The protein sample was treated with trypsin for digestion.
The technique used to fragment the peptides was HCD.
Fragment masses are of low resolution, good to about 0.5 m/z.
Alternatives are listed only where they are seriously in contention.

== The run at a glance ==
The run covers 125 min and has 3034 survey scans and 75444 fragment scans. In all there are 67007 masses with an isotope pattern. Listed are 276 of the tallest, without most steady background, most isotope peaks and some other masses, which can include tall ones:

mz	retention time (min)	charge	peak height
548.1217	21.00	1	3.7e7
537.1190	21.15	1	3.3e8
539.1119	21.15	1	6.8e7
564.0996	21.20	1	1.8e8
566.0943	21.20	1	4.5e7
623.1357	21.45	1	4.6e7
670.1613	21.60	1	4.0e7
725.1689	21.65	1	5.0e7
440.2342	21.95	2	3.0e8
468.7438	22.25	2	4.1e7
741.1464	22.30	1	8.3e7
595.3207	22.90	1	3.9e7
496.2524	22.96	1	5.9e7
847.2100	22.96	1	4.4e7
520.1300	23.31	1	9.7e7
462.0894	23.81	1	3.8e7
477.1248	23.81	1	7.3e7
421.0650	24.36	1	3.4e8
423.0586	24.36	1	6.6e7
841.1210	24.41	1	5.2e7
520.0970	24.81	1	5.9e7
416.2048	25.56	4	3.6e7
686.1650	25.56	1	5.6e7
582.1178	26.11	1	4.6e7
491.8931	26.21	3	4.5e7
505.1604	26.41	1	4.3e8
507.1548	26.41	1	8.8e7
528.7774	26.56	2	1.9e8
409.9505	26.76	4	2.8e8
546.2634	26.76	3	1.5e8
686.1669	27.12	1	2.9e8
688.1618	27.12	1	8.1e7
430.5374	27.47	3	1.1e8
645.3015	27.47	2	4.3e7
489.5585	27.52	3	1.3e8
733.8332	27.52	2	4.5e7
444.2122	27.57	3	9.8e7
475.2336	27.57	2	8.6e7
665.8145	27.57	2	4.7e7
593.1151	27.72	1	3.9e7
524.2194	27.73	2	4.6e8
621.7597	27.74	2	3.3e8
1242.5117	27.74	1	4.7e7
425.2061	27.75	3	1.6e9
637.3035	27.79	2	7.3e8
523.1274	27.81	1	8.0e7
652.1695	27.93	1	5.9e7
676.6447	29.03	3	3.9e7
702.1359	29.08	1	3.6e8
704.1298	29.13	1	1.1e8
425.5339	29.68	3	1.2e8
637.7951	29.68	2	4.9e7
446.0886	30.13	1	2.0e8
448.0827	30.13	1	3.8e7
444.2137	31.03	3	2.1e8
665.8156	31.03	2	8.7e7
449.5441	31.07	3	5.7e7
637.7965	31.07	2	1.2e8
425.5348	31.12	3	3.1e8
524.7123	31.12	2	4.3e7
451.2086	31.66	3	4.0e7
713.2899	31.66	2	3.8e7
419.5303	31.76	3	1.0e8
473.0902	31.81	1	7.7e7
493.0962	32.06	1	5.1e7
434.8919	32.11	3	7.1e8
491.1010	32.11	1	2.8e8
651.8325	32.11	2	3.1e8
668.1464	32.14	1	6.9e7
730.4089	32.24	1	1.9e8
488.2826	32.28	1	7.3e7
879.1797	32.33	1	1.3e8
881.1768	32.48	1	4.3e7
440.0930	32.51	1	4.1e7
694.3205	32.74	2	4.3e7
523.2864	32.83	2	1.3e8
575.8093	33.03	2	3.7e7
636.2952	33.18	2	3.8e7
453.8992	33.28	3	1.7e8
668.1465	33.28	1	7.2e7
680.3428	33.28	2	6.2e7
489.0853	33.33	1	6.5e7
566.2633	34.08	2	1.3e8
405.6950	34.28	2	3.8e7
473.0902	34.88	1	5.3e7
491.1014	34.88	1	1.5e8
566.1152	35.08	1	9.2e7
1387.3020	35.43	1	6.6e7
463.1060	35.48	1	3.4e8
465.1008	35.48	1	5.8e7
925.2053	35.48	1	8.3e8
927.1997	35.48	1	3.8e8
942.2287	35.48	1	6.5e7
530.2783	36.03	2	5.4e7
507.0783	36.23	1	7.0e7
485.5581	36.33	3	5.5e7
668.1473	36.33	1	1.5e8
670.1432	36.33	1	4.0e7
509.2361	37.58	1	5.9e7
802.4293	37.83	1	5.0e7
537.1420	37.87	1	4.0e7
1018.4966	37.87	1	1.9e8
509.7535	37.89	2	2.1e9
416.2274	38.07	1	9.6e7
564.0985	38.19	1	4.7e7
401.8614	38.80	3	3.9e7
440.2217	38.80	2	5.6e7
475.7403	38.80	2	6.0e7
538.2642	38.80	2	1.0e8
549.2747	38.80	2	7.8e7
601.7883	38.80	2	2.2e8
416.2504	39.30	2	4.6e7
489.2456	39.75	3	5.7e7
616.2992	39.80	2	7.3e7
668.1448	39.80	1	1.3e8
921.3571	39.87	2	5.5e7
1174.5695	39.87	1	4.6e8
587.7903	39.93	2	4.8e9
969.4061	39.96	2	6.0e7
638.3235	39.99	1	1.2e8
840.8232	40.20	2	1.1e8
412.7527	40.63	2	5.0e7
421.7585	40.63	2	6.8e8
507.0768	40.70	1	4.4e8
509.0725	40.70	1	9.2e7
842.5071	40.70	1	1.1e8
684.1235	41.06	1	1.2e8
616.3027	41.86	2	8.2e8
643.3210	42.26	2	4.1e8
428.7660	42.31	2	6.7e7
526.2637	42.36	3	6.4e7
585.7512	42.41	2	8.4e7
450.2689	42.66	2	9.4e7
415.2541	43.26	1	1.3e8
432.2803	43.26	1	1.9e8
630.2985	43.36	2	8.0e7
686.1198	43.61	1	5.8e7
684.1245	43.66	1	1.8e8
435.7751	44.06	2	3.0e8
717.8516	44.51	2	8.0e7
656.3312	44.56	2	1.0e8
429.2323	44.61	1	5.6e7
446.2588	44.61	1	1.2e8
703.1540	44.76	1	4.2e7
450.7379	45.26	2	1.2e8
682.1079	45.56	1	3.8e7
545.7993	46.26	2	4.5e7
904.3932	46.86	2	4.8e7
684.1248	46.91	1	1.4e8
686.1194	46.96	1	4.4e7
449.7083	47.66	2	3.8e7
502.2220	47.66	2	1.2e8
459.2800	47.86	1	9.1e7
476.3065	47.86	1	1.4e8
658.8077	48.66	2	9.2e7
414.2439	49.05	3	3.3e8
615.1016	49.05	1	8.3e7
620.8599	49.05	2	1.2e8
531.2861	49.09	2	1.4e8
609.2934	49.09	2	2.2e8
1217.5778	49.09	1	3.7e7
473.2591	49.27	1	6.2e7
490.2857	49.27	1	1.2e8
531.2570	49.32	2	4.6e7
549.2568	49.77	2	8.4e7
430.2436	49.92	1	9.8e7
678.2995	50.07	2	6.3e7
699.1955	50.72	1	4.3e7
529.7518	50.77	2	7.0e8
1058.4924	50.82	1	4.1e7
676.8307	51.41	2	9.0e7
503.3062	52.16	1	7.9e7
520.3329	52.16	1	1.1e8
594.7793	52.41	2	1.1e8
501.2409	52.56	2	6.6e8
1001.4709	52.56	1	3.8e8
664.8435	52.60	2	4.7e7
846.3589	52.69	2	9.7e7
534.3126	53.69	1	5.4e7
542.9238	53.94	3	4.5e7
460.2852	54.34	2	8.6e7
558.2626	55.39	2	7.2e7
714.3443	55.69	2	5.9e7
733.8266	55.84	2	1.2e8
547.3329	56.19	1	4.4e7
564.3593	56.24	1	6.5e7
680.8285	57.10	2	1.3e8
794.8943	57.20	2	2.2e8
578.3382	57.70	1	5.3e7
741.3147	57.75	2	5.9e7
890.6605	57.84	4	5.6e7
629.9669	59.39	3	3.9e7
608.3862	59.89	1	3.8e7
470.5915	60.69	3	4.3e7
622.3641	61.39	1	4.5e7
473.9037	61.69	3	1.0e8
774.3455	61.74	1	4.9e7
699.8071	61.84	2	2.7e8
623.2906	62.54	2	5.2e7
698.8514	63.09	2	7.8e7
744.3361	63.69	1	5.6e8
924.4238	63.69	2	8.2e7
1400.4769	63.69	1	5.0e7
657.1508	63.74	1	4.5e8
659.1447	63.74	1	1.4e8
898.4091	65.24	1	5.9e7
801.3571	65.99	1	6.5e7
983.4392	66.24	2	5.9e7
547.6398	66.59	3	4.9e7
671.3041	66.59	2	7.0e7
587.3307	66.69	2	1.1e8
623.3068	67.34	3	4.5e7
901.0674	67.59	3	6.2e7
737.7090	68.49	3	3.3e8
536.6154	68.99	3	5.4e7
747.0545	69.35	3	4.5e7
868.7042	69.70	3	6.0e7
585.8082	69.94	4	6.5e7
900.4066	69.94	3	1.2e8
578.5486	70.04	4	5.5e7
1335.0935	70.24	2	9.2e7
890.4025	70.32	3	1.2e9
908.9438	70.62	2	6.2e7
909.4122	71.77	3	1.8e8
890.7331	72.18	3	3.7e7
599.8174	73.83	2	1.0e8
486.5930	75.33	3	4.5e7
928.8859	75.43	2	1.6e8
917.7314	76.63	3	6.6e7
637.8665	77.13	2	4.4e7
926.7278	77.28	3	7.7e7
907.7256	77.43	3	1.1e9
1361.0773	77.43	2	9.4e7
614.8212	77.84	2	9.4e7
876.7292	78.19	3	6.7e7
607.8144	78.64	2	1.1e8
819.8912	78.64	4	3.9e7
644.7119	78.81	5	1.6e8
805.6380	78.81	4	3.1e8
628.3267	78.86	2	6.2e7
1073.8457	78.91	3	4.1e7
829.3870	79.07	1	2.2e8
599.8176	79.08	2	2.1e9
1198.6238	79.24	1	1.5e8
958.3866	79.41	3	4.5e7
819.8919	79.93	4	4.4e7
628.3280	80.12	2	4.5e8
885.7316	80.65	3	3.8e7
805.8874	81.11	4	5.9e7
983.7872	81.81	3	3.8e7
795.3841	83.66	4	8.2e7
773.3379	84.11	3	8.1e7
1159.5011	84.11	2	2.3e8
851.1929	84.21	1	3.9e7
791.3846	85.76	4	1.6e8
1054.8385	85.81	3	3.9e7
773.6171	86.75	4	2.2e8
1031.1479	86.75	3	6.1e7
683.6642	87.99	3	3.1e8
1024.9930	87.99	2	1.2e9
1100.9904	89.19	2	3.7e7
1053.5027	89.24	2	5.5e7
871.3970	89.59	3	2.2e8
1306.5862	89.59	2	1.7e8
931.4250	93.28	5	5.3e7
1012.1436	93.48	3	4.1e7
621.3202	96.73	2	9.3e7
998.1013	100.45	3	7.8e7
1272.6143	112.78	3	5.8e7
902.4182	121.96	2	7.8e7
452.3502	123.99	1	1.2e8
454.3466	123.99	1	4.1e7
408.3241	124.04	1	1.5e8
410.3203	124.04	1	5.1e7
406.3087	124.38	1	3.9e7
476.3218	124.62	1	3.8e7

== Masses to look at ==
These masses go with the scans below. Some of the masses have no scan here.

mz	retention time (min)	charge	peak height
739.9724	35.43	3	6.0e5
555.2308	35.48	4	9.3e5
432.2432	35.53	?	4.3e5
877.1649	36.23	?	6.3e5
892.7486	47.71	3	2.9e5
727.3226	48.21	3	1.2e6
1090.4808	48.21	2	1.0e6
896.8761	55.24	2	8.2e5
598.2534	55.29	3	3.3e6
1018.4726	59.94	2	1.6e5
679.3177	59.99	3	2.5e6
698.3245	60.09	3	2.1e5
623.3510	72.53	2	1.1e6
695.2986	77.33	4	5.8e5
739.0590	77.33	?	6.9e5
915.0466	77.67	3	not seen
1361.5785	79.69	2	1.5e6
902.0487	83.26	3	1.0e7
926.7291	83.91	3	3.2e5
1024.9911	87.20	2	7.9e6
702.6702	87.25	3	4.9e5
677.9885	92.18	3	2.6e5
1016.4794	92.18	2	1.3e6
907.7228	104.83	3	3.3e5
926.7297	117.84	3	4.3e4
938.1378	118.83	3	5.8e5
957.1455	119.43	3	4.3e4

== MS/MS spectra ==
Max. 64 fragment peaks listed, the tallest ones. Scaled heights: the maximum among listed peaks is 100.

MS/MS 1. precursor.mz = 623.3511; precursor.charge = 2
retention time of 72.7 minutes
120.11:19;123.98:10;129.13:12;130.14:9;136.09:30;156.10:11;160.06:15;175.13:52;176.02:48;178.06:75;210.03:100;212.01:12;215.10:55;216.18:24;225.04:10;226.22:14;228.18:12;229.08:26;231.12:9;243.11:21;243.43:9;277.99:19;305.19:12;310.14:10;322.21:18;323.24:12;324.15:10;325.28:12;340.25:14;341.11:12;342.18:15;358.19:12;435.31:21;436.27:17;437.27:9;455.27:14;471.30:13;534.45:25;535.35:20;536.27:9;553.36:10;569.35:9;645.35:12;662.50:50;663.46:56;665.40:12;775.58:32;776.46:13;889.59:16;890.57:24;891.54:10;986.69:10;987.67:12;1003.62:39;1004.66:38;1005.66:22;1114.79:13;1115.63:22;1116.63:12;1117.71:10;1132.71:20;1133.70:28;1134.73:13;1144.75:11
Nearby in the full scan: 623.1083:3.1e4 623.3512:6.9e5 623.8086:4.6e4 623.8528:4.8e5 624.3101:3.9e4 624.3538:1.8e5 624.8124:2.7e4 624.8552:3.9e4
Best candidate: IENNLQVLFR, 99%
Fragment ions:
120.11 imm(F)
175.13 y1+
215.10 a2+
243.11 b2+
305.19 y2-NH3+
322.21 y2+
340.25 b3-NH3+
435.31 y3+
471.30 b4+
534.45 y4+
662.50 y5+
775.58 y6+
776.46 y6+ 13C
889.59 y7+
1003.62 y8+
1115.63 y9-NH3+
1116.63 y9-NH3+ 13C
1132.71 y9+

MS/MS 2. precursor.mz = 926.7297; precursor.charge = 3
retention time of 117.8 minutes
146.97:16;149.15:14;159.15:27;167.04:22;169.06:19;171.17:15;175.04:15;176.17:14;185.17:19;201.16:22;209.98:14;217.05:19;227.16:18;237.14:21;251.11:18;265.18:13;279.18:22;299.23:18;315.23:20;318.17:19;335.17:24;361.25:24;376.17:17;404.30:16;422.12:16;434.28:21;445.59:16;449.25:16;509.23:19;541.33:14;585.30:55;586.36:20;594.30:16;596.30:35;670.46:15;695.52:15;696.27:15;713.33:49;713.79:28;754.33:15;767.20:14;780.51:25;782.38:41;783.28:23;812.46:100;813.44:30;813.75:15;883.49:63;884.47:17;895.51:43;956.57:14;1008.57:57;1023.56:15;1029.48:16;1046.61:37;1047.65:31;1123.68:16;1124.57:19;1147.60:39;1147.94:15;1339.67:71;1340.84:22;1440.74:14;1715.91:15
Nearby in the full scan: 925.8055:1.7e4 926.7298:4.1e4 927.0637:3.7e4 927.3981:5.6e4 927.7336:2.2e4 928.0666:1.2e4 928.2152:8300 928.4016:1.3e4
Best candidate: GNDDH(cam)WIIDTDYETYAVQYSC(cam)R, 45% / (cam)-GNDDHWIIDTDYETYAVQYSC(cam)R, 10% / GND(cam)DHWIIDTDYETYAVQYSC(cam)R, 5% / GNDD(cam)HWIIDTDYETYAVQYSC(cam)R, 5%
Fragment ions for the leading candidate:
159.15 imm(W)
318.17 y2-NH3+
335.17 y2+
404.30 y3-H2O+
422.12 y3+
585.30 y4+
586.36 y4+ 13C
596.30 b5+
670.46 b11++
696.27 y5-NH3+
713.33 y5+
754.33 a6+
782.38 b6+
783.28 b6+ 13C
812.46 y6+
813.44 y6+ 13C
883.49 y7+
884.47 y7+ 13C
895.51 b7+
1008.57 b8+
1029.48 y8-NH3+
1046.61 y8+
1123.68 b9+
1147.60 y9+
1339.67 b11+
1340.84 b11+ 13C

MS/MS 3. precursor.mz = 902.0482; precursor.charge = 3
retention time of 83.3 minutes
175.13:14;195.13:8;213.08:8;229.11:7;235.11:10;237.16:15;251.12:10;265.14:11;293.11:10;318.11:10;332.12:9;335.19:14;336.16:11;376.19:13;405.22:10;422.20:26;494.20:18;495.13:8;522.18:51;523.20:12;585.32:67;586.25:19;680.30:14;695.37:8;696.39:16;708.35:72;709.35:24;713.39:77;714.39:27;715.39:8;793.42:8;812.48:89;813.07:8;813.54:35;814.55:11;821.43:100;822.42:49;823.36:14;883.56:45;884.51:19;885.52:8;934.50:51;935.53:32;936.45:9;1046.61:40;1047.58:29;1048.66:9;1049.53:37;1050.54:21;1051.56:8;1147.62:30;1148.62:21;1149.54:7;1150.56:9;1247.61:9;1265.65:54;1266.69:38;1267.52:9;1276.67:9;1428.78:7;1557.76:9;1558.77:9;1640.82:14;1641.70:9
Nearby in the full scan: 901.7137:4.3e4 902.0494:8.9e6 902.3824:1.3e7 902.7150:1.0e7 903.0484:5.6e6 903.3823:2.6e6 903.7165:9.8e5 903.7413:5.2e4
Best candidate: GN(-nh3)DDHWIIDTDYETYAVQYSC(cam)R, 65%
Fragment ions:
175.13 y1+
335.19 y2+
405.22 y3-NH3+
422.20 y3+
522.18 b5+
523.20 b5+ 13C
585.32 y4+
586.25 y4+ 13C
680.30 a6+
695.37 y5-H2O+
696.39 y5-NH3+
708.35 b6+
709.35 b6+ 13C
713.39 y5+
714.39 y5+ 13C
793.42 a7+
812.48 y6+
821.43 b7+
822.42 b7+ 13C
883.56 y7+
884.51 y7+ 13C
934.50 b8+
935.53 b8+ 13C
1046.61 y8+
1047.58 y8+ 13C
1049.53 b9+
1050.54 b9+ 13C
1147.62 y9+
1148.62 y9+ 13C
1150.56 b10+
1247.61 b11-H2O+
1265.65 b11+ or b21++
1276.67 y10+
1428.78 b12+
1557.76 b13+
1558.77 b13+ 13C

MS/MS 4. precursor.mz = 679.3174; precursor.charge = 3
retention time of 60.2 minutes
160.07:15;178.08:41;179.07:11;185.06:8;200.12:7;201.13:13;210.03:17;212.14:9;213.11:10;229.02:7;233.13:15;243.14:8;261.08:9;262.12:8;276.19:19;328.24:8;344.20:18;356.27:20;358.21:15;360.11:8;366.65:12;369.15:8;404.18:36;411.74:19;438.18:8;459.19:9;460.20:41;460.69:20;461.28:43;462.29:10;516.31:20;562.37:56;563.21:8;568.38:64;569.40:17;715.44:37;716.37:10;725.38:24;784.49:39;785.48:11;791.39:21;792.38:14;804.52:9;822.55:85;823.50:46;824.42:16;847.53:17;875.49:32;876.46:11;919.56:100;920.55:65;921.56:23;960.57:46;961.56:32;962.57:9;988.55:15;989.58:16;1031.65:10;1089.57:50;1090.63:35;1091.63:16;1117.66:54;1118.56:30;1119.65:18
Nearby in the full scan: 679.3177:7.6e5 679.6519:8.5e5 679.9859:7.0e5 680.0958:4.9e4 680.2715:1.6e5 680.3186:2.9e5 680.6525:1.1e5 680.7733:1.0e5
Best candidate: AQRPDFC(cam)LEPPYTGPC(cam)K, 99%
Fragment ions:
200.12 b2+
328.24 a3+
356.27 b3+
358.21 b6++
404.18 y3+
411.74 y7++
460.20 y8++
461.28 y4+
462.29 y4+ 13C
562.37 y5+
563.21 y5+ 13C
568.38 b5+
569.40 b5+ 13C
715.44 b6+
716.37 b6+ 13C
725.38 y6+
804.52 y7-H2O+
822.55 y7+
823.50 y7+ 13C
847.53 a7+
875.49 b7+
876.46 b7+ 13C
919.56 y8+
920.55 y8+ 13C
988.55 b8+
1117.66 b9+
1118.56 b9+ 13C

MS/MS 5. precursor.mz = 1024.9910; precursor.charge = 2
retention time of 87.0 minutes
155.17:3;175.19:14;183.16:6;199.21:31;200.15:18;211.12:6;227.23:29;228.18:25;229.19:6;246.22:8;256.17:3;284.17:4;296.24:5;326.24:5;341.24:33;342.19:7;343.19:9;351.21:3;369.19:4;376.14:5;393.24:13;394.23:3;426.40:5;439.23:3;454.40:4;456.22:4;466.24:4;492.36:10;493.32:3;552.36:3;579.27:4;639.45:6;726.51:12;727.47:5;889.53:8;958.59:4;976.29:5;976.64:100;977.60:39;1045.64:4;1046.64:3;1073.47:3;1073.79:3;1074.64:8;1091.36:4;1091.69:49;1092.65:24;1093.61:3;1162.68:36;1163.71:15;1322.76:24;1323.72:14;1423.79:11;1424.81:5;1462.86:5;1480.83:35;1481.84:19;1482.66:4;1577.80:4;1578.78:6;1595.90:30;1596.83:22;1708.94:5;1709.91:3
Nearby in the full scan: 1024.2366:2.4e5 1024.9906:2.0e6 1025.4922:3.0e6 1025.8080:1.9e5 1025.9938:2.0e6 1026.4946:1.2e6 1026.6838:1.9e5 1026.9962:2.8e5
Best candidate: LLNLDGTC(cam)ADSYSFVFAR, 99%
Fragment ions:
175.19 y1+
199.21 a2+
227.23 b2+
246.22 y2+
341.24 b3+
393.24 y3+
394.23 y3+ 13C
426.40 a4+
454.40 b4+
492.36 y4+
493.32 y4+ 13C
552.36 b5-NH3+
639.45 y5+
726.51 y6+
889.53 y7+
976.64 y8+
977.60 y8+ 13C
1045.64 a10+
1074.64 y9-NH3+
1091.69 y9+
1092.65 y9+ 13C
1162.68 y10+
1163.71 y10+ 13C
1322.76 y11+
1423.79 y12+
1424.81 y12+ 13C
1462.86 y13-H2O+
1480.83 y13+
1481.84 y13+ 13C
1577.80 y14-H2O+
1578.78 y14-NH3+
1595.90 y14+
1596.83 y14+ 13C
1708.94 y15+
1709.91 y15+ 13C

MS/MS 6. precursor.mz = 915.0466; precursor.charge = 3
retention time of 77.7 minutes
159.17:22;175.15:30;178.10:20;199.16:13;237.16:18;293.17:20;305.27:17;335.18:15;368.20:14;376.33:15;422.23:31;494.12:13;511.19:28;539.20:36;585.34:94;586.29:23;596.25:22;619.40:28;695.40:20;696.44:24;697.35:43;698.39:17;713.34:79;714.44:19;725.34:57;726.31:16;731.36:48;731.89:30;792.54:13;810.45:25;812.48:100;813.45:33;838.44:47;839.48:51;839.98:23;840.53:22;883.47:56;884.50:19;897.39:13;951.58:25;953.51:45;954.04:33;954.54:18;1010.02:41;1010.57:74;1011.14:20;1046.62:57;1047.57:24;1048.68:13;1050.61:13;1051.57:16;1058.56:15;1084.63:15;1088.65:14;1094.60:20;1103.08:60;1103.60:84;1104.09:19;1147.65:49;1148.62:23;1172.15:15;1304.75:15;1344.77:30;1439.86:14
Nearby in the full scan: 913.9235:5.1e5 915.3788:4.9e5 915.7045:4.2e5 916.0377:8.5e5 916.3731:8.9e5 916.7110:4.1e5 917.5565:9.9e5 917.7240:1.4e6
Best candidate: GNDDHWIIDTDYETYAVQYSC(cam)R and a sodium ion in place of a proton (+21.982 Da), position not fixed by the fragments, 90%
Fragment ions:
159.17 imm(W)
175.15 y1+
293.17 y4++
335.18 y2+
422.23 y3+
539.20 b5+
585.34 y4+
586.29 y4+ 13C
695.40 y5-H2O+
696.44 y5-NH3+
697.35 a6+
713.34 y5+
714.44 y5+ 13C
725.34 b6+
726.31 b6+ 13C
810.45 a7+
812.48 y6+
813.45 y6+ 13C
838.44 b7+
839.48 y13++
883.47 y7+
884.50 y7+ 13C
951.58 b8+
953.51 y15++
1010.02 y16++
1046.62 y8+
1047.57 y8+ 13C
1103.08 y17++
1147.65 y9+
1148.62 y9+ 13C

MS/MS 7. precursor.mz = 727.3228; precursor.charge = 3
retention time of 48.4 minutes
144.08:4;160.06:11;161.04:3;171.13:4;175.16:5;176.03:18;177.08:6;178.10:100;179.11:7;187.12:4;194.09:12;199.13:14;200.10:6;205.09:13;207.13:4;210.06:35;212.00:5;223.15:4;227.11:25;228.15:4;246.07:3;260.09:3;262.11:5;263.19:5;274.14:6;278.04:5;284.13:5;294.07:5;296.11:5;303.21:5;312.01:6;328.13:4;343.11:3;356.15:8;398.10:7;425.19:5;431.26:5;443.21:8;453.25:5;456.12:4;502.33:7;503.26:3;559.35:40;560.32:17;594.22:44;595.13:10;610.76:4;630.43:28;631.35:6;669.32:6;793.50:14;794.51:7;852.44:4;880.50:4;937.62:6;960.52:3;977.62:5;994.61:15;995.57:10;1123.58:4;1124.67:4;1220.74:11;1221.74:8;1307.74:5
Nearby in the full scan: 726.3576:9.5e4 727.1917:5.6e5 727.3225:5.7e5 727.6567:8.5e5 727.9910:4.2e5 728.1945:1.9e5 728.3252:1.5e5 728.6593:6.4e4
Best candidate: GSFPEPEESPEGGSYAGAQAGR, 98%
Fragment ions:
175.16 y1+
274.14 b3-H2O+
303.21 y3+
431.26 y4+
502.33 y5+
559.35 y6+
560.32 y6+ 13C
594.22 b11++
630.43 y7+
631.35 y7+ 13C
793.50 y8+
794.51 y8+ 13C
880.50 y9+
937.62 y10+
960.52 b9+
994.61 y11+
995.57 y11+ 13C
1123.58 y12+
1220.74 y13+
1221.74 y13+ 13C
1307.74 y14+

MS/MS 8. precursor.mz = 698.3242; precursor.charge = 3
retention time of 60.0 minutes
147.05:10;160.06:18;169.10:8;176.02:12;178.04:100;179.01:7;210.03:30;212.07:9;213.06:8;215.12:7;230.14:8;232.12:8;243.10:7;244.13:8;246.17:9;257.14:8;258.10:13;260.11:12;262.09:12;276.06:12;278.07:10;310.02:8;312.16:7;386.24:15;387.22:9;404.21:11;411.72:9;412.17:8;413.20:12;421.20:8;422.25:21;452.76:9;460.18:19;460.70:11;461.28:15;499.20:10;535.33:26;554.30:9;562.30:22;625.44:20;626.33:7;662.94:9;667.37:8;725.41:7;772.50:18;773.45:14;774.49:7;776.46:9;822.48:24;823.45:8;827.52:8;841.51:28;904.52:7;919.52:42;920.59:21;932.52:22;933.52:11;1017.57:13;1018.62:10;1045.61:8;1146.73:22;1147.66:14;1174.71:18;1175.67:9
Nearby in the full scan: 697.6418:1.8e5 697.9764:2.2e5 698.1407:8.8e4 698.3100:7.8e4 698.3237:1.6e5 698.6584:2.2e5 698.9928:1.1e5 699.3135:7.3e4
Against scan 4, this peptide measures about 57.02 Da heavier. Shared peaks include scan 4's y3+, y4+, y5+, y6+, y7+, y8+ and y8++. Shifted by that mass: scan 4's b2+ to 257.14, b3+ to 413.20, b5+ to 625.44, b6+ to 772.50, b7+ to 932.52.
Best candidate: (cam)-AQRPDFC(cam)LEPPYTGPC(cam)K, 75%
Fragment ions:
147.05 y1+
257.14 b2+
386.24 y3-H2O+
404.21 y3+
413.20 b3+
460.18 y8++
461.28 y4+
562.30 y5+
625.44 b5+
626.33 b5+ 13C
725.41 y6+
772.50 b6+
822.48 y7+
823.45 y7+ 13C
904.52 a7+
919.52 y8+
920.59 y8+ 13C
932.52 b7+
933.52 b7+ 13C
1045.61 b8+
1174.71 b9+
1175.67 b9+ 13C

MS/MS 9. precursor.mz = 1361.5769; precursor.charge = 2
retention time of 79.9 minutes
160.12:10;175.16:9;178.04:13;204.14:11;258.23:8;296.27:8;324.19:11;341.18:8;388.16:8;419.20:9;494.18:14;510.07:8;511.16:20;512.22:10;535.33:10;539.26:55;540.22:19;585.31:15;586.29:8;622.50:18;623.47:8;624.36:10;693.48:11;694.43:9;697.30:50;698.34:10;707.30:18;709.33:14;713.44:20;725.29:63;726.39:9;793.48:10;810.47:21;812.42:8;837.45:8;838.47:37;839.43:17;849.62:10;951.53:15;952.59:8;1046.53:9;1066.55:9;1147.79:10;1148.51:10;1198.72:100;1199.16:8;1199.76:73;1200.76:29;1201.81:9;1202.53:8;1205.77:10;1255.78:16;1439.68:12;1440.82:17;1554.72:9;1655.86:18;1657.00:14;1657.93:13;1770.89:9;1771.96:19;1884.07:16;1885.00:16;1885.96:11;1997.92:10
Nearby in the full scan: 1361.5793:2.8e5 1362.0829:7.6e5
Best candidate: GNDDHWIIDTDYETYAVQYSC(cam)R selected as M+1, 85%
Fragment ions:
175.16 y1+
539.26 b5+
540.22 b5+ 13C
585.31 y4+
697.30 a6+
707.30 b6-H2O+
713.44 y5+
725.29 b6+
726.39 b6+ 13C
810.47 a7+
812.42 y6+
838.47 b7+
839.43 b7+ 13C
951.53 b8+
952.59 b8+ 13C
1046.53 y8+
1066.55 b9+
1147.79 y9+
1439.68 y11+
1554.72 y12+
1655.86 y13+
1657.00 y13+ 13C
1770.89 y14+

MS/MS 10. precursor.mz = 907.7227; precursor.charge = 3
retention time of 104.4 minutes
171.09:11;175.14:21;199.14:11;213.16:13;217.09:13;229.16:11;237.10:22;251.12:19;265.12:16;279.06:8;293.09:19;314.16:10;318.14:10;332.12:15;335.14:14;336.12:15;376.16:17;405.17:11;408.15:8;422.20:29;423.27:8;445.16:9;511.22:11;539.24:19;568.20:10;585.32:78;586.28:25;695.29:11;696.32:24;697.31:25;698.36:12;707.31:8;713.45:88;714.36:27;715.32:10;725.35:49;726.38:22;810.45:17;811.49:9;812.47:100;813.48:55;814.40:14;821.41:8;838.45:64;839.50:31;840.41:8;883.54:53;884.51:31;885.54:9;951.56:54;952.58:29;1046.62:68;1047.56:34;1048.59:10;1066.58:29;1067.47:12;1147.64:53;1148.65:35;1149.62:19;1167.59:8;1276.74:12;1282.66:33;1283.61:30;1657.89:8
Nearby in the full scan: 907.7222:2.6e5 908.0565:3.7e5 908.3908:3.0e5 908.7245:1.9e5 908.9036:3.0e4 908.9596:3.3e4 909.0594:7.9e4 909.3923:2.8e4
Against scan 6, the neutral mass is about 21.97 Da lighter. Shared peaks include that scan's y2+, y3+, y4+, y5+, y6+, y7+, y8+ and y9+.
Best candidate: GNDDHWIIDTDYETYAVQYSC(cam)R, 99%
Fragment ions:
175.14 y1+
335.14 y2+
405.17 y3-NH3+
422.20 y3+
423.27 y3+ 13C
539.24 b5+
585.32 y4+
586.28 y4+ 13C
696.32 y5-NH3+
707.31 b6-H2O+
713.45 y5+
714.36 y5+ 13C
725.35 b6+
726.38 b6+ 13C
810.45 a7+
812.47 y6+
813.48 y6+ 13C
821.41 b7-NH3+
838.45 b7+ or b14++
883.54 y7+
884.51 y7+ 13C
951.56 b8+
952.58 b8+ 13C
1046.62 y8+
1047.56 y8+ 13C
1066.58 b9+
1067.47 b9+ 13C
1147.64 y9+
1148.65 y9+ 13C
1167.59 b10+
1276.74 y10+
1282.66 b11+
1283.61 b11+ 13C

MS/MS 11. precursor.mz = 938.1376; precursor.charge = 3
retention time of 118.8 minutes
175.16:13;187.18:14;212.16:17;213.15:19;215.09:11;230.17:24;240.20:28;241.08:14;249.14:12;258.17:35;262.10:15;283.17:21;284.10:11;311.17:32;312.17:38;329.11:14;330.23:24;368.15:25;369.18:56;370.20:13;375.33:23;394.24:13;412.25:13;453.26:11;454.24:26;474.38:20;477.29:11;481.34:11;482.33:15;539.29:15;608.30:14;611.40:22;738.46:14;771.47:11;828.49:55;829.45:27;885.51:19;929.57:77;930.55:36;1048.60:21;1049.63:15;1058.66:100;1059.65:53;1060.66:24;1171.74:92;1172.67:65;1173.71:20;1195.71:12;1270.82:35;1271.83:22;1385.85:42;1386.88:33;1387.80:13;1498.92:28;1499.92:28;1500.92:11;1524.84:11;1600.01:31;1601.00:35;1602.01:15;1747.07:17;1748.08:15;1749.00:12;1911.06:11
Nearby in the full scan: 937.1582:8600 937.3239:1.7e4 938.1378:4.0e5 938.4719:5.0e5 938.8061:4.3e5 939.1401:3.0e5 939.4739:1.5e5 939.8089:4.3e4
Best candidate: QEAGLGSLFYFTLDVLETGC(cam)HVLSR, 99%
Fragment ions:
175.16 y1+
230.17 a2+
240.20 b2-H2O+
258.17 b2+
312.17 b3-NH3+
375.33 y3+
474.38 y4+
481.34 b5-H2O+
482.33 b5-NH3+
539.29 b6-NH3+
611.40 y5+
738.46 b8-H2O+
771.47 y6+
828.49 y7+
829.45 y7+ 13C
885.51 b9-H2O+
929.57 y8+
930.55 y8+ 13C
1048.60 b10-H2O+
1058.66 y9+
1059.65 y9+ 13C
1171.74 y10+
1172.67 y10+ 13C
1195.71 b11-H2O+
1270.82 y11+
1271.83 y11+ 13C
1385.85 y12+
1386.88 y12+ 13C
1498.92 y13+
1499.92 y13+ 13C
1524.84 b14-H2O+
1600.01 y14+
1601.00 y14+ 13C
1747.07 y15+
1748.08 y15+ 13C

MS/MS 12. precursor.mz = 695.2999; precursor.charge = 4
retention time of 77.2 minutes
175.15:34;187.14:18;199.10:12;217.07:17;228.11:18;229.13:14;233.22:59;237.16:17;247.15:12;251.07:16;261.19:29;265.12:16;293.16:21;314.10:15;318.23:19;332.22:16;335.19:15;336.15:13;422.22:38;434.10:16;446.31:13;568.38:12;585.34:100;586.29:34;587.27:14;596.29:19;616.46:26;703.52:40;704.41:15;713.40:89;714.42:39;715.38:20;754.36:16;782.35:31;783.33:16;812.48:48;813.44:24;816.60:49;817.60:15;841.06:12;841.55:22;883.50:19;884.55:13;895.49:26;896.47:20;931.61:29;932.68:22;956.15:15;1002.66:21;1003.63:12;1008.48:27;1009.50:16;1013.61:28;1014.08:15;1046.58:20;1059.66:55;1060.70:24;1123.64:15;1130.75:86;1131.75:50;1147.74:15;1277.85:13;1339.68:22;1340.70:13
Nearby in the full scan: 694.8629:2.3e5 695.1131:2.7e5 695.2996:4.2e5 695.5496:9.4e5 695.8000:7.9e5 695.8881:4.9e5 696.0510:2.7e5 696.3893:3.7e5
Compared with scan 10, the neutral mass is about 57.02 Da heavier. The peaks in common include scan 10's y2+, y3+, y4+, y5+, y6+, y7+, y8+ and y9+. Moved by the same mass: that scan's b5+ to 596.29, b6+ to 782.35, b8+ to 1008.48, b9+ to 1123.64, b11+ to 1339.68.
Best candidate: (cam)-GNDDHWIIDTDYETYAVQYSC(cam)R, 55% / GNDDH(cam)WIIDTDYETYAVQYSC(cam)R, 10%
Fragment ions for the leading candidate:
175.15 y1+
318.23 y2-NH3+
335.19 y2+
422.22 y3+
568.38 y4-NH3+ or a5+
585.34 y4+
586.29 y4+ 13C
596.29 b5+
713.40 y5+
714.42 y5+ 13C
754.36 a6+
782.35 b6+
783.33 b6+ 13C
812.48 y6+
813.44 y6+ 13C
816.60 b13++
883.50 y7+
884.55 y7+ 13C
895.49 b7+
1008.48 b8+
1009.50 b8+ 13C
1046.58 y8+
1123.64 b9+
1147.74 y9+
1339.68 b11+
1340.70 b11+ 13C

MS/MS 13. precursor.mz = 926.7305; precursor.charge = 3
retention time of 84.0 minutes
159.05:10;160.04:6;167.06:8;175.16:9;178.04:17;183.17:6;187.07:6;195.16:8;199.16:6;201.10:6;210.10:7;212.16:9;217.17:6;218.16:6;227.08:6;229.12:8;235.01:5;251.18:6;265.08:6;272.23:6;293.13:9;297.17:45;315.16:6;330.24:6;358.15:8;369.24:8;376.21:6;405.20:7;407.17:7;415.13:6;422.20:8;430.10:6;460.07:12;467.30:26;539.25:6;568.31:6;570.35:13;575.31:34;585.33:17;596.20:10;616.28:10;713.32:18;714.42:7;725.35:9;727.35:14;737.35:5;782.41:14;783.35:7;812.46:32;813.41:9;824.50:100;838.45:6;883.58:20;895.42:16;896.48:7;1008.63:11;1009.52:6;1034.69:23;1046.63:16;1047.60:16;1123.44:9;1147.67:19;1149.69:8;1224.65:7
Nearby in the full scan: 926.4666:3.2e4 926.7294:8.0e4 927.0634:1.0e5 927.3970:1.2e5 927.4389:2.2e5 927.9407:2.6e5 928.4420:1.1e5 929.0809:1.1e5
Best candidate: no peptide assigned

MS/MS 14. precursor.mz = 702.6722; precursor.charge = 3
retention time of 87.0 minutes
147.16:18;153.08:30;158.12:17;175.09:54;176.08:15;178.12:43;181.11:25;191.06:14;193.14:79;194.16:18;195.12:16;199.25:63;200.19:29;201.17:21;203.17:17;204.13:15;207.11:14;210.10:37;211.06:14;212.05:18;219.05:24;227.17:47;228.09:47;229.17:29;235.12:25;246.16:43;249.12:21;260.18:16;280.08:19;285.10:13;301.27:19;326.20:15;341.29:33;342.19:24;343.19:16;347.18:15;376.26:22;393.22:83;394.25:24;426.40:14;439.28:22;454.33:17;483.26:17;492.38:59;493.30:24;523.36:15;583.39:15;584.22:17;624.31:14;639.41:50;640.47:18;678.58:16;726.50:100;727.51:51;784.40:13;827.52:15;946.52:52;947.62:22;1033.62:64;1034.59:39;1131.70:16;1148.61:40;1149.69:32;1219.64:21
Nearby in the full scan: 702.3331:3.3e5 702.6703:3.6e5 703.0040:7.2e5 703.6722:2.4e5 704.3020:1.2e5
Best candidate: no peptide assigned

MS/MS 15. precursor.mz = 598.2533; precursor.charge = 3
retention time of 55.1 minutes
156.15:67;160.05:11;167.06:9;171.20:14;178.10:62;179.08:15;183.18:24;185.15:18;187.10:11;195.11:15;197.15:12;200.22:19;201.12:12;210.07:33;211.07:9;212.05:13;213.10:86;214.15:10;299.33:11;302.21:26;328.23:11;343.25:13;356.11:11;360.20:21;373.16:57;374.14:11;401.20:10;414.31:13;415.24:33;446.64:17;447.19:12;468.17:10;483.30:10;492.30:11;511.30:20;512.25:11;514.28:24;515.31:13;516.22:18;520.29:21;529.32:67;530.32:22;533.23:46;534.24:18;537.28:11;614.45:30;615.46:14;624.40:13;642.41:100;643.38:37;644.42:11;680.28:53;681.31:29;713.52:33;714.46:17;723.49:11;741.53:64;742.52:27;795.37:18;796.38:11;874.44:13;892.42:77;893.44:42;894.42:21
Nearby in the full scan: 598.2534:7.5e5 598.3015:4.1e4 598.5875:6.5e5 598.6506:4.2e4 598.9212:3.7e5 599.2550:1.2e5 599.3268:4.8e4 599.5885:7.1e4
Best candidate: KVDADLVC(cam)PDFC(cam)C(cam)GH, 99%
Fragment ions:
156.15 y1+
187.10 y3++
195.11 y2-H2O+
200.22 a2+
213.10 y2+
343.25 b3+
373.16 y3+
374.14 y3+ 13C
414.31 b4+
446.64 y7++
511.30 b5-H2O+
529.32 b5+
530.32 b5+ 13C
533.23 y4+
534.24 y4+ 13C
614.45 a6+
624.40 b6-H2O+
642.41 b6+
643.38 b6+ 13C
680.28 y5+
681.31 y5+ 13C
723.49 b7-H2O+
741.53 b7+
742.52 b7+ 13C
795.37 y6+
796.38 y6+ 13C
892.42 y7+
893.44 y7+ 13C

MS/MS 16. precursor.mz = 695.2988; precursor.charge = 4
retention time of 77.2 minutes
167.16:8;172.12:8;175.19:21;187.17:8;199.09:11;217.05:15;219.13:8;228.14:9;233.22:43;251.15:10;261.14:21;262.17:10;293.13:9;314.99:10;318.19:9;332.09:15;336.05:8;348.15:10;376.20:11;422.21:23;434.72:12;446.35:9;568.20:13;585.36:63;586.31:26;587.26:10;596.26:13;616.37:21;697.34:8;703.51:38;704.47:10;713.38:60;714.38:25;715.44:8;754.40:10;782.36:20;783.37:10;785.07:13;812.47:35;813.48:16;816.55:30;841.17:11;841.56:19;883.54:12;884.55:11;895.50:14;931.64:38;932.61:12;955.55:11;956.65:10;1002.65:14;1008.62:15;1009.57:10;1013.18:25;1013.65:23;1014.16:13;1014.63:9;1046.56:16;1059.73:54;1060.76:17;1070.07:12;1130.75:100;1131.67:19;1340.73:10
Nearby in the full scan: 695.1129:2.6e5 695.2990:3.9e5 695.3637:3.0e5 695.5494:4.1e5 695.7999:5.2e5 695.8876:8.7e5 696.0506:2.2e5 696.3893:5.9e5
Best candidate: GNDDH(cam)WIIDTDYETYAVQYSC(cam)R, 45% / (cam)-GNDDHWIIDTDYETYAVQYSC(cam)R, 10% / GND(cam)DHWIIDTDYETYAVQYSC(cam)R, 10% / GNDD(cam)HWIIDTDYETYAVQYSC(cam)R, 10%
Fragment ions for the leading candidate:
172.12 b2+
175.19 y1+
318.19 y2-NH3+
422.21 y3+
585.36 y4+
586.31 y4+ 13C
596.26 b5+
713.38 y5+
714.38 y5+ 13C
754.40 a6+
782.36 b6+
783.37 b6+ 13C
812.47 y6+
813.48 y6+ 13C
816.55 b13++
883.54 y7+
895.50 b7+
1008.62 b8+
1009.57 b8+ 13C
1046.56 y8+

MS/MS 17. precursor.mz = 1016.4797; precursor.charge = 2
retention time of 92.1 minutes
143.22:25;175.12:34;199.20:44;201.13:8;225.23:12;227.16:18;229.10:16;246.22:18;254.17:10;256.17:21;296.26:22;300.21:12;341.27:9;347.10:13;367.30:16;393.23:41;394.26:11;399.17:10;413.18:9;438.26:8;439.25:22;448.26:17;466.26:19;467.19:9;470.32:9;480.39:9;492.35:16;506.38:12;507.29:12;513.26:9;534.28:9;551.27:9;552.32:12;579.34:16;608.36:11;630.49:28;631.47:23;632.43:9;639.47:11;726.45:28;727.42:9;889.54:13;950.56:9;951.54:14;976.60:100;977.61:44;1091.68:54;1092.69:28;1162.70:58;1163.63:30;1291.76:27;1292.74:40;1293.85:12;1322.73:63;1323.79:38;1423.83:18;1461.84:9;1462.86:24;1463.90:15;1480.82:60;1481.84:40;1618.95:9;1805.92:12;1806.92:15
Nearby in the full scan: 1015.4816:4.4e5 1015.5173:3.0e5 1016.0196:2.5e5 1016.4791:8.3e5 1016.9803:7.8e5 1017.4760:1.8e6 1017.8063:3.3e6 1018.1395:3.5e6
Best candidate: LLN(-nh3)LDGTC(cam)ADSYSFVFAR, 45%
Fragment ions:
175.12 y1+
199.20 a2+
227.16 b2+
246.22 y2+
296.26 a3+
393.23 y3+
394.26 y3+ 13C
492.35 y4+
552.32 b5+
639.47 y5+
726.45 y6+
727.42 y6+ 13C
889.54 y7+
976.60 y8+
977.61 y8+ 13C
1091.68 y9+
1092.69 y9+ 13C
1162.70 y10+
1163.63 y10+ 13C
1322.73 y11+
1323.79 y11+ 13C
1423.83 y12+
1462.86 y13-H2O+
1463.90 y13-H2O+ 13C
1480.82 y13+
1481.84 y13+ 13C
1805.92 y16+
1806.92 y16+ 13C

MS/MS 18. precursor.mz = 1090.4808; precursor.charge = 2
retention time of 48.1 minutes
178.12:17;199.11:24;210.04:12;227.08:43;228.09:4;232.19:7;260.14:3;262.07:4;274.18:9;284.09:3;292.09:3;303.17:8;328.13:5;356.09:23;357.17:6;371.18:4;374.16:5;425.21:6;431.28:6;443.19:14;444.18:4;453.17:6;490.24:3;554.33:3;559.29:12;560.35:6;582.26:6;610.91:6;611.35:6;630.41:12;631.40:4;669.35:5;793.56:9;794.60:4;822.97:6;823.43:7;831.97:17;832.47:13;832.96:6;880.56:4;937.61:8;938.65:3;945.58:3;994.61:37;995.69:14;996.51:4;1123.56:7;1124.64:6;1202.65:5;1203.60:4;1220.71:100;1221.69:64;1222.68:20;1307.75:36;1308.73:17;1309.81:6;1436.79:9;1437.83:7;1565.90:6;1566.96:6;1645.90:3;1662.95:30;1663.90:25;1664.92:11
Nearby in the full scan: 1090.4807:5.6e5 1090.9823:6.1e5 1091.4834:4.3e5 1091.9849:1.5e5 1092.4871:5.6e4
The same neutral mass as scan 7, in a different charge state and at about the same time. The peaks in common include scan 7's y7+, y8+, y9+, y10+, y11+, y12+, y13+ and y14+.
Best candidate: GSFPEPEESPEGGSYAGAQAGR, 99%
Fragment ions:
232.19 y2+
274.18 b3-H2O+
303.17 y3+
371.18 b4-H2O+
431.28 y4+
559.29 y6+
560.35 y6+ 13C
610.91 y13++
630.41 y7+
631.40 y7+ 13C
793.56 y8+
794.60 y8+ 13C
822.97 y17-H2O++
831.97 y17++
880.56 y9+
937.61 y10+
938.65 y10+ 13C
994.61 y11+
995.69 y11+ 13C
1123.56 y12+
1124.64 y12+ 13C
1202.65 y13-H2O+
1220.71 y13+
1221.69 y13+ 13C
1307.75 y14+
1308.73 y14+ 13C
1436.79 y15+
1437.83 y15+ 13C
1565.90 y16+
1566.96 y16+ 13C
1645.90 y17-NH3+
1662.95 y17+
1663.90 y17+ 13C

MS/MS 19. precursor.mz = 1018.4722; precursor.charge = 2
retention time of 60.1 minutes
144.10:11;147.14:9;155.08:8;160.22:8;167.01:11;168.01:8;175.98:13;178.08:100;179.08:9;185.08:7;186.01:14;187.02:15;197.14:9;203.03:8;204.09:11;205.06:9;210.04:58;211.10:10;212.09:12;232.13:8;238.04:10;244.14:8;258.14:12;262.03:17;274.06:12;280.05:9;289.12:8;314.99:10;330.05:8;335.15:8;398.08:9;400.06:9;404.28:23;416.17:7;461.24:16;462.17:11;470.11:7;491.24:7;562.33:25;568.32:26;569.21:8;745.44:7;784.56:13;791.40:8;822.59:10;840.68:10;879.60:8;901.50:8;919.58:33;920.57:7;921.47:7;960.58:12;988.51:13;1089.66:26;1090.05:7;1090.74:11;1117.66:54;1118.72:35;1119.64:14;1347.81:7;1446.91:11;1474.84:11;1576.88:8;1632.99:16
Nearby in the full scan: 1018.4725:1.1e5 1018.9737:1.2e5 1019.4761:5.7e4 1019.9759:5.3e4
Same neutral mass as scan 4, at another charge and at about the same time. The peaks in common include scan 4's b5+, b8+, b9+, y3+, y4+, y5+, y7+ and y8+.
Best candidate: AQRPDFC(cam)LEPPYTGPC(cam)K, 99%
Fragment ions:
147.14 y1+
289.12 y2-H2O+
404.28 y3+
461.24 y4+
562.33 y5+
568.32 b5+
569.21 b5+ 13C
822.59 y7+
901.50 y8-H2O+
919.58 y8+
920.57 y8+ 13C
960.58 a8+
988.51 b8+
1117.66 b9+
1118.72 b9+ 13C
1474.84 b12+

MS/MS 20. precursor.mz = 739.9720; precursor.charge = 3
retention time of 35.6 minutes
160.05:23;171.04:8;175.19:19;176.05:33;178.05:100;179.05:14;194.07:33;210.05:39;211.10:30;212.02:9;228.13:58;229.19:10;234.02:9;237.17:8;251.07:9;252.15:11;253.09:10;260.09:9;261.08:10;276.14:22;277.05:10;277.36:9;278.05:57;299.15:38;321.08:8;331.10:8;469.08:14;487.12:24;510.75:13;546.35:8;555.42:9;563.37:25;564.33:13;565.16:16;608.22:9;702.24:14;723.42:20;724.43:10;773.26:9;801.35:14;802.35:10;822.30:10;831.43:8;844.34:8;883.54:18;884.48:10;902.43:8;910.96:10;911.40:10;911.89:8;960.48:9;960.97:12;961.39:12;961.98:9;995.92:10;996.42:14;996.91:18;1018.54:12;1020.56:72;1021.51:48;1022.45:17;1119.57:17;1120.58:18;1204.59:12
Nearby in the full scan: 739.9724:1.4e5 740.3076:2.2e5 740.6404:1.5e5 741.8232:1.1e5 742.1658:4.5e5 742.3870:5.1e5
Best candidate: VQAVC(cam)C(cam)EDHVHC(cam)C(cam)PSGFR, 99%
Fragment ions:
175.19 y1+
210.05 b2-H2O+
228.13 b2+
299.15 b3+
510.75 y8++
546.35 y5-NH3+
563.37 y5+
723.42 y6+
724.43 y6+ 13C
883.54 y7+
884.48 y7+ 13C
910.96 y14++
960.48 y15++
995.92 y16++
1020.56 y8+
1021.51 y8+ 13C
1119.57 y9+

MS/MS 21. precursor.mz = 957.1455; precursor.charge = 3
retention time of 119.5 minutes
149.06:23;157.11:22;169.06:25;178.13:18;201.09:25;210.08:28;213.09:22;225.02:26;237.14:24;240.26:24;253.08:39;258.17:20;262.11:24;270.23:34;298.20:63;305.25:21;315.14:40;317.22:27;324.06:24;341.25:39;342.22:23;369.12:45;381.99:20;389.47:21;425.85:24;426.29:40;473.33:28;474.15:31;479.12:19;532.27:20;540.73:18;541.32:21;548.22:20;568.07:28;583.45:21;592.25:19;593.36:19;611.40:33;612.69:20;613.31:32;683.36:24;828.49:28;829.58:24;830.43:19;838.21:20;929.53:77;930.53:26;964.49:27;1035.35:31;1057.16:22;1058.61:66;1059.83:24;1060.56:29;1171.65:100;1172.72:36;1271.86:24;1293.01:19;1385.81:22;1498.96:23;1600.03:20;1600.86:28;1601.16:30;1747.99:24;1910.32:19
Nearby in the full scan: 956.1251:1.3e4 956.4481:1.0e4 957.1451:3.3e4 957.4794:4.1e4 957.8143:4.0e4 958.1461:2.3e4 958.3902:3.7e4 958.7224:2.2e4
Compared with scan 11, this peptide measures about 57.02 Da heavier. Recurring here: scan 11's y4+, y5+, y7+, y8+, y9+, y10+ and y12+. Shifted by that mass: that scan's b2+ to 315.14.
Best candidate: (cam)-QEAGLGSLFYFTLDVLETGC(cam)HVLSR, 55% / QE(cam)AGLGSLFYFTLDVLETGC(cam)HVLSR, 20%
Fragment ions for the leading candidate:
157.11 y1-H2O+
262.11 y2+
298.20 b2-NH3+
315.14 b2+
369.12 b3-NH3+
426.29 b4-NH3+
474.15 y4+
593.36 y5-H2O+
611.40 y5+
613.31 b6+
683.36 b7-NH3+
828.49 y7+
929.53 y8+
930.53 y8+ 13C
1058.61 y9+
1171.65 y10+
1172.72 y10+ 13C
1385.81 y12+

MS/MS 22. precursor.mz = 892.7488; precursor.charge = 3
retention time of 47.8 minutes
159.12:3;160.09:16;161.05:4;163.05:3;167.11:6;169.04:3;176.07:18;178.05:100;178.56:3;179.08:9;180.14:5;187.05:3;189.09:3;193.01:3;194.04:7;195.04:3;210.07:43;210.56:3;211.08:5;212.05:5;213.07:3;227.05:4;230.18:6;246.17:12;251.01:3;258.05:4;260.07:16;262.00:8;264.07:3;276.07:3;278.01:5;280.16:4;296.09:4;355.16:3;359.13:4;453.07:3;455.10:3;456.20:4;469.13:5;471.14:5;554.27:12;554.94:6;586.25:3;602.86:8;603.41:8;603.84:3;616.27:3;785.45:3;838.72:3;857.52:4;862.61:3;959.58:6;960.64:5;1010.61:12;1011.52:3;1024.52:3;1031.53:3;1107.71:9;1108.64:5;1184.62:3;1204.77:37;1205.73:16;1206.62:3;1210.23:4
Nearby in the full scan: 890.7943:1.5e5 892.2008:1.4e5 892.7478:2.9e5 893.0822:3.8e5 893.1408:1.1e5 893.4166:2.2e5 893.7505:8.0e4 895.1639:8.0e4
Best candidate: C(cam)PPC(cam)TPESLAAC(cam)KPPPGAAAGPAGDAR, 90%
Fragment ions:
178.05 b3++
210.07 y4++
230.18 a2+
246.17 y2+
355.16 b3+
554.27 y13++
586.25 y6+
602.86 y14++
616.27 b5+
1010.61 y12+
1011.52 y12+ 13C
1024.52 b9-H2O+
1107.71 y13+
1108.64 y13+ 13C
1184.62 b11+
1204.77 y14+
1205.73 y14+ 13C
1210.23 y25++

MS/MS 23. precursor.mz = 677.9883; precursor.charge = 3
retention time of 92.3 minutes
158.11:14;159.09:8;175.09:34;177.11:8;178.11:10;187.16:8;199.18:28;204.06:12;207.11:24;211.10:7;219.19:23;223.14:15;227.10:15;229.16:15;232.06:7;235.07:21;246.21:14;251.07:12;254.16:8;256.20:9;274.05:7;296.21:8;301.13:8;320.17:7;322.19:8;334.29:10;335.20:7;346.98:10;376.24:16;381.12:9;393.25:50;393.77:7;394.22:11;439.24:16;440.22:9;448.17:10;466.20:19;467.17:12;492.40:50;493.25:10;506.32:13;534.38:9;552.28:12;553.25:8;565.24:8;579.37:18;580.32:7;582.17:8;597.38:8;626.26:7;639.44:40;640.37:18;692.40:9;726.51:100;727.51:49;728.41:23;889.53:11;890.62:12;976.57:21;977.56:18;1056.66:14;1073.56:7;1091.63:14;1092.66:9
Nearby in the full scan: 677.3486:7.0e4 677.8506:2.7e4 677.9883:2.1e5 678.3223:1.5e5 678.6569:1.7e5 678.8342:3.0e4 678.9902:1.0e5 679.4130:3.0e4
Relative to scan 5, this peptide measures about 17.02 Da lighter. The peaks in common include that scan's y2+, y3+, y4+, y5+, y6+, y7+, y8+ and y9+.
Best candidate: LLN(-nh3)LDGTC(cam)ADSYSFVFAR, 70%
Fragment ions:
175.09 y1+
199.18 a2+
229.16 y2-NH3+
246.21 y2+
320.17 y5++
376.24 y3-NH3+
393.25 y3+
492.40 y4+
493.25 y4+ 13C
534.38 b5-H2O+
552.28 b5+
582.17 y10++
639.44 y5+
640.37 y5+ 13C
692.40 b7-H2O+
726.51 y6+
727.51 y6+ 13C
889.53 y7+
976.57 y8+
1056.66 b10+
1073.56 y9-H2O+
1091.63 y9+
1092.66 y9+ 13C

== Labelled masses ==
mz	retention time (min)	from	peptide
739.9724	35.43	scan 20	VQAVC(cam)C(cam)EDHVHC(cam)C(cam)PSGFR
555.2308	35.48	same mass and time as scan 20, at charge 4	VQAVC(cam)C(cam)EDHVHC(cam)C(cam)PSGFR
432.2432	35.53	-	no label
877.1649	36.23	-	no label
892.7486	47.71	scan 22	C(cam)PPC(cam)TPESLAAC(cam)KPPPGAAAGPAGDAR
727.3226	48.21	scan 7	GSFPEPEESPEGGSYAGAQAGR
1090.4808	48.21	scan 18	GSFPEPEESPEGGSYAGAQAGR
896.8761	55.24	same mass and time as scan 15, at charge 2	KVDADLVC(cam)PDFC(cam)C(cam)GH
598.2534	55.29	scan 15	KVDADLVC(cam)PDFC(cam)C(cam)GH
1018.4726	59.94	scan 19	AQRPDFC(cam)LEPPYTGPC(cam)K
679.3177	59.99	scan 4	AQRPDFC(cam)LEPPYTGPC(cam)K
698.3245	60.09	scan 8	(cam)-AQRPDFC(cam)LEPPYTGPC(cam)K (uncertain)
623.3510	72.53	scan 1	IENNLQVLFR
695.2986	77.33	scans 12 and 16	(cam)-GNDDHWIIDTDYETYAVQYSC(cam)R (uncertain)
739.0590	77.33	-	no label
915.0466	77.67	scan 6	GNDDHWIIDTDYETYAVQYSC(cam)R, carrying a sodium ion in place of a proton (+21.982 Da) at an undetermined site
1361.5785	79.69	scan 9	GNDDHWIIDTDYETYAVQYSC(cam)R selected as M+1
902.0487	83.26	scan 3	GN(-nh3)DDHWIIDTDYETYAVQYSC(cam)R (uncertain)
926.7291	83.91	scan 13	no label
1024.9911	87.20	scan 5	LLNLDGTC(cam)ADSYSFVFAR
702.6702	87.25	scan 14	no label
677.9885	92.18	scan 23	LLN(-nh3)LDGTC(cam)ADSYSFVFAR (uncertain)
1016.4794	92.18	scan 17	LLN(-nh3)LDGTC(cam)ADSYSFVFAR (only a guess)
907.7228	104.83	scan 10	GNDDHWIIDTDYETYAVQYSC(cam)R
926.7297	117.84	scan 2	GNDDH(cam)WIIDTDYETYAVQYSC(cam)R (only a guess)
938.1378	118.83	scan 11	QEAGLGSLFYFTLDVLETGC(cam)HVLSR
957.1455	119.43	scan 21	(cam)-QEAGLGSLFYFTLDVLETGC(cam)HVLSR (uncertain)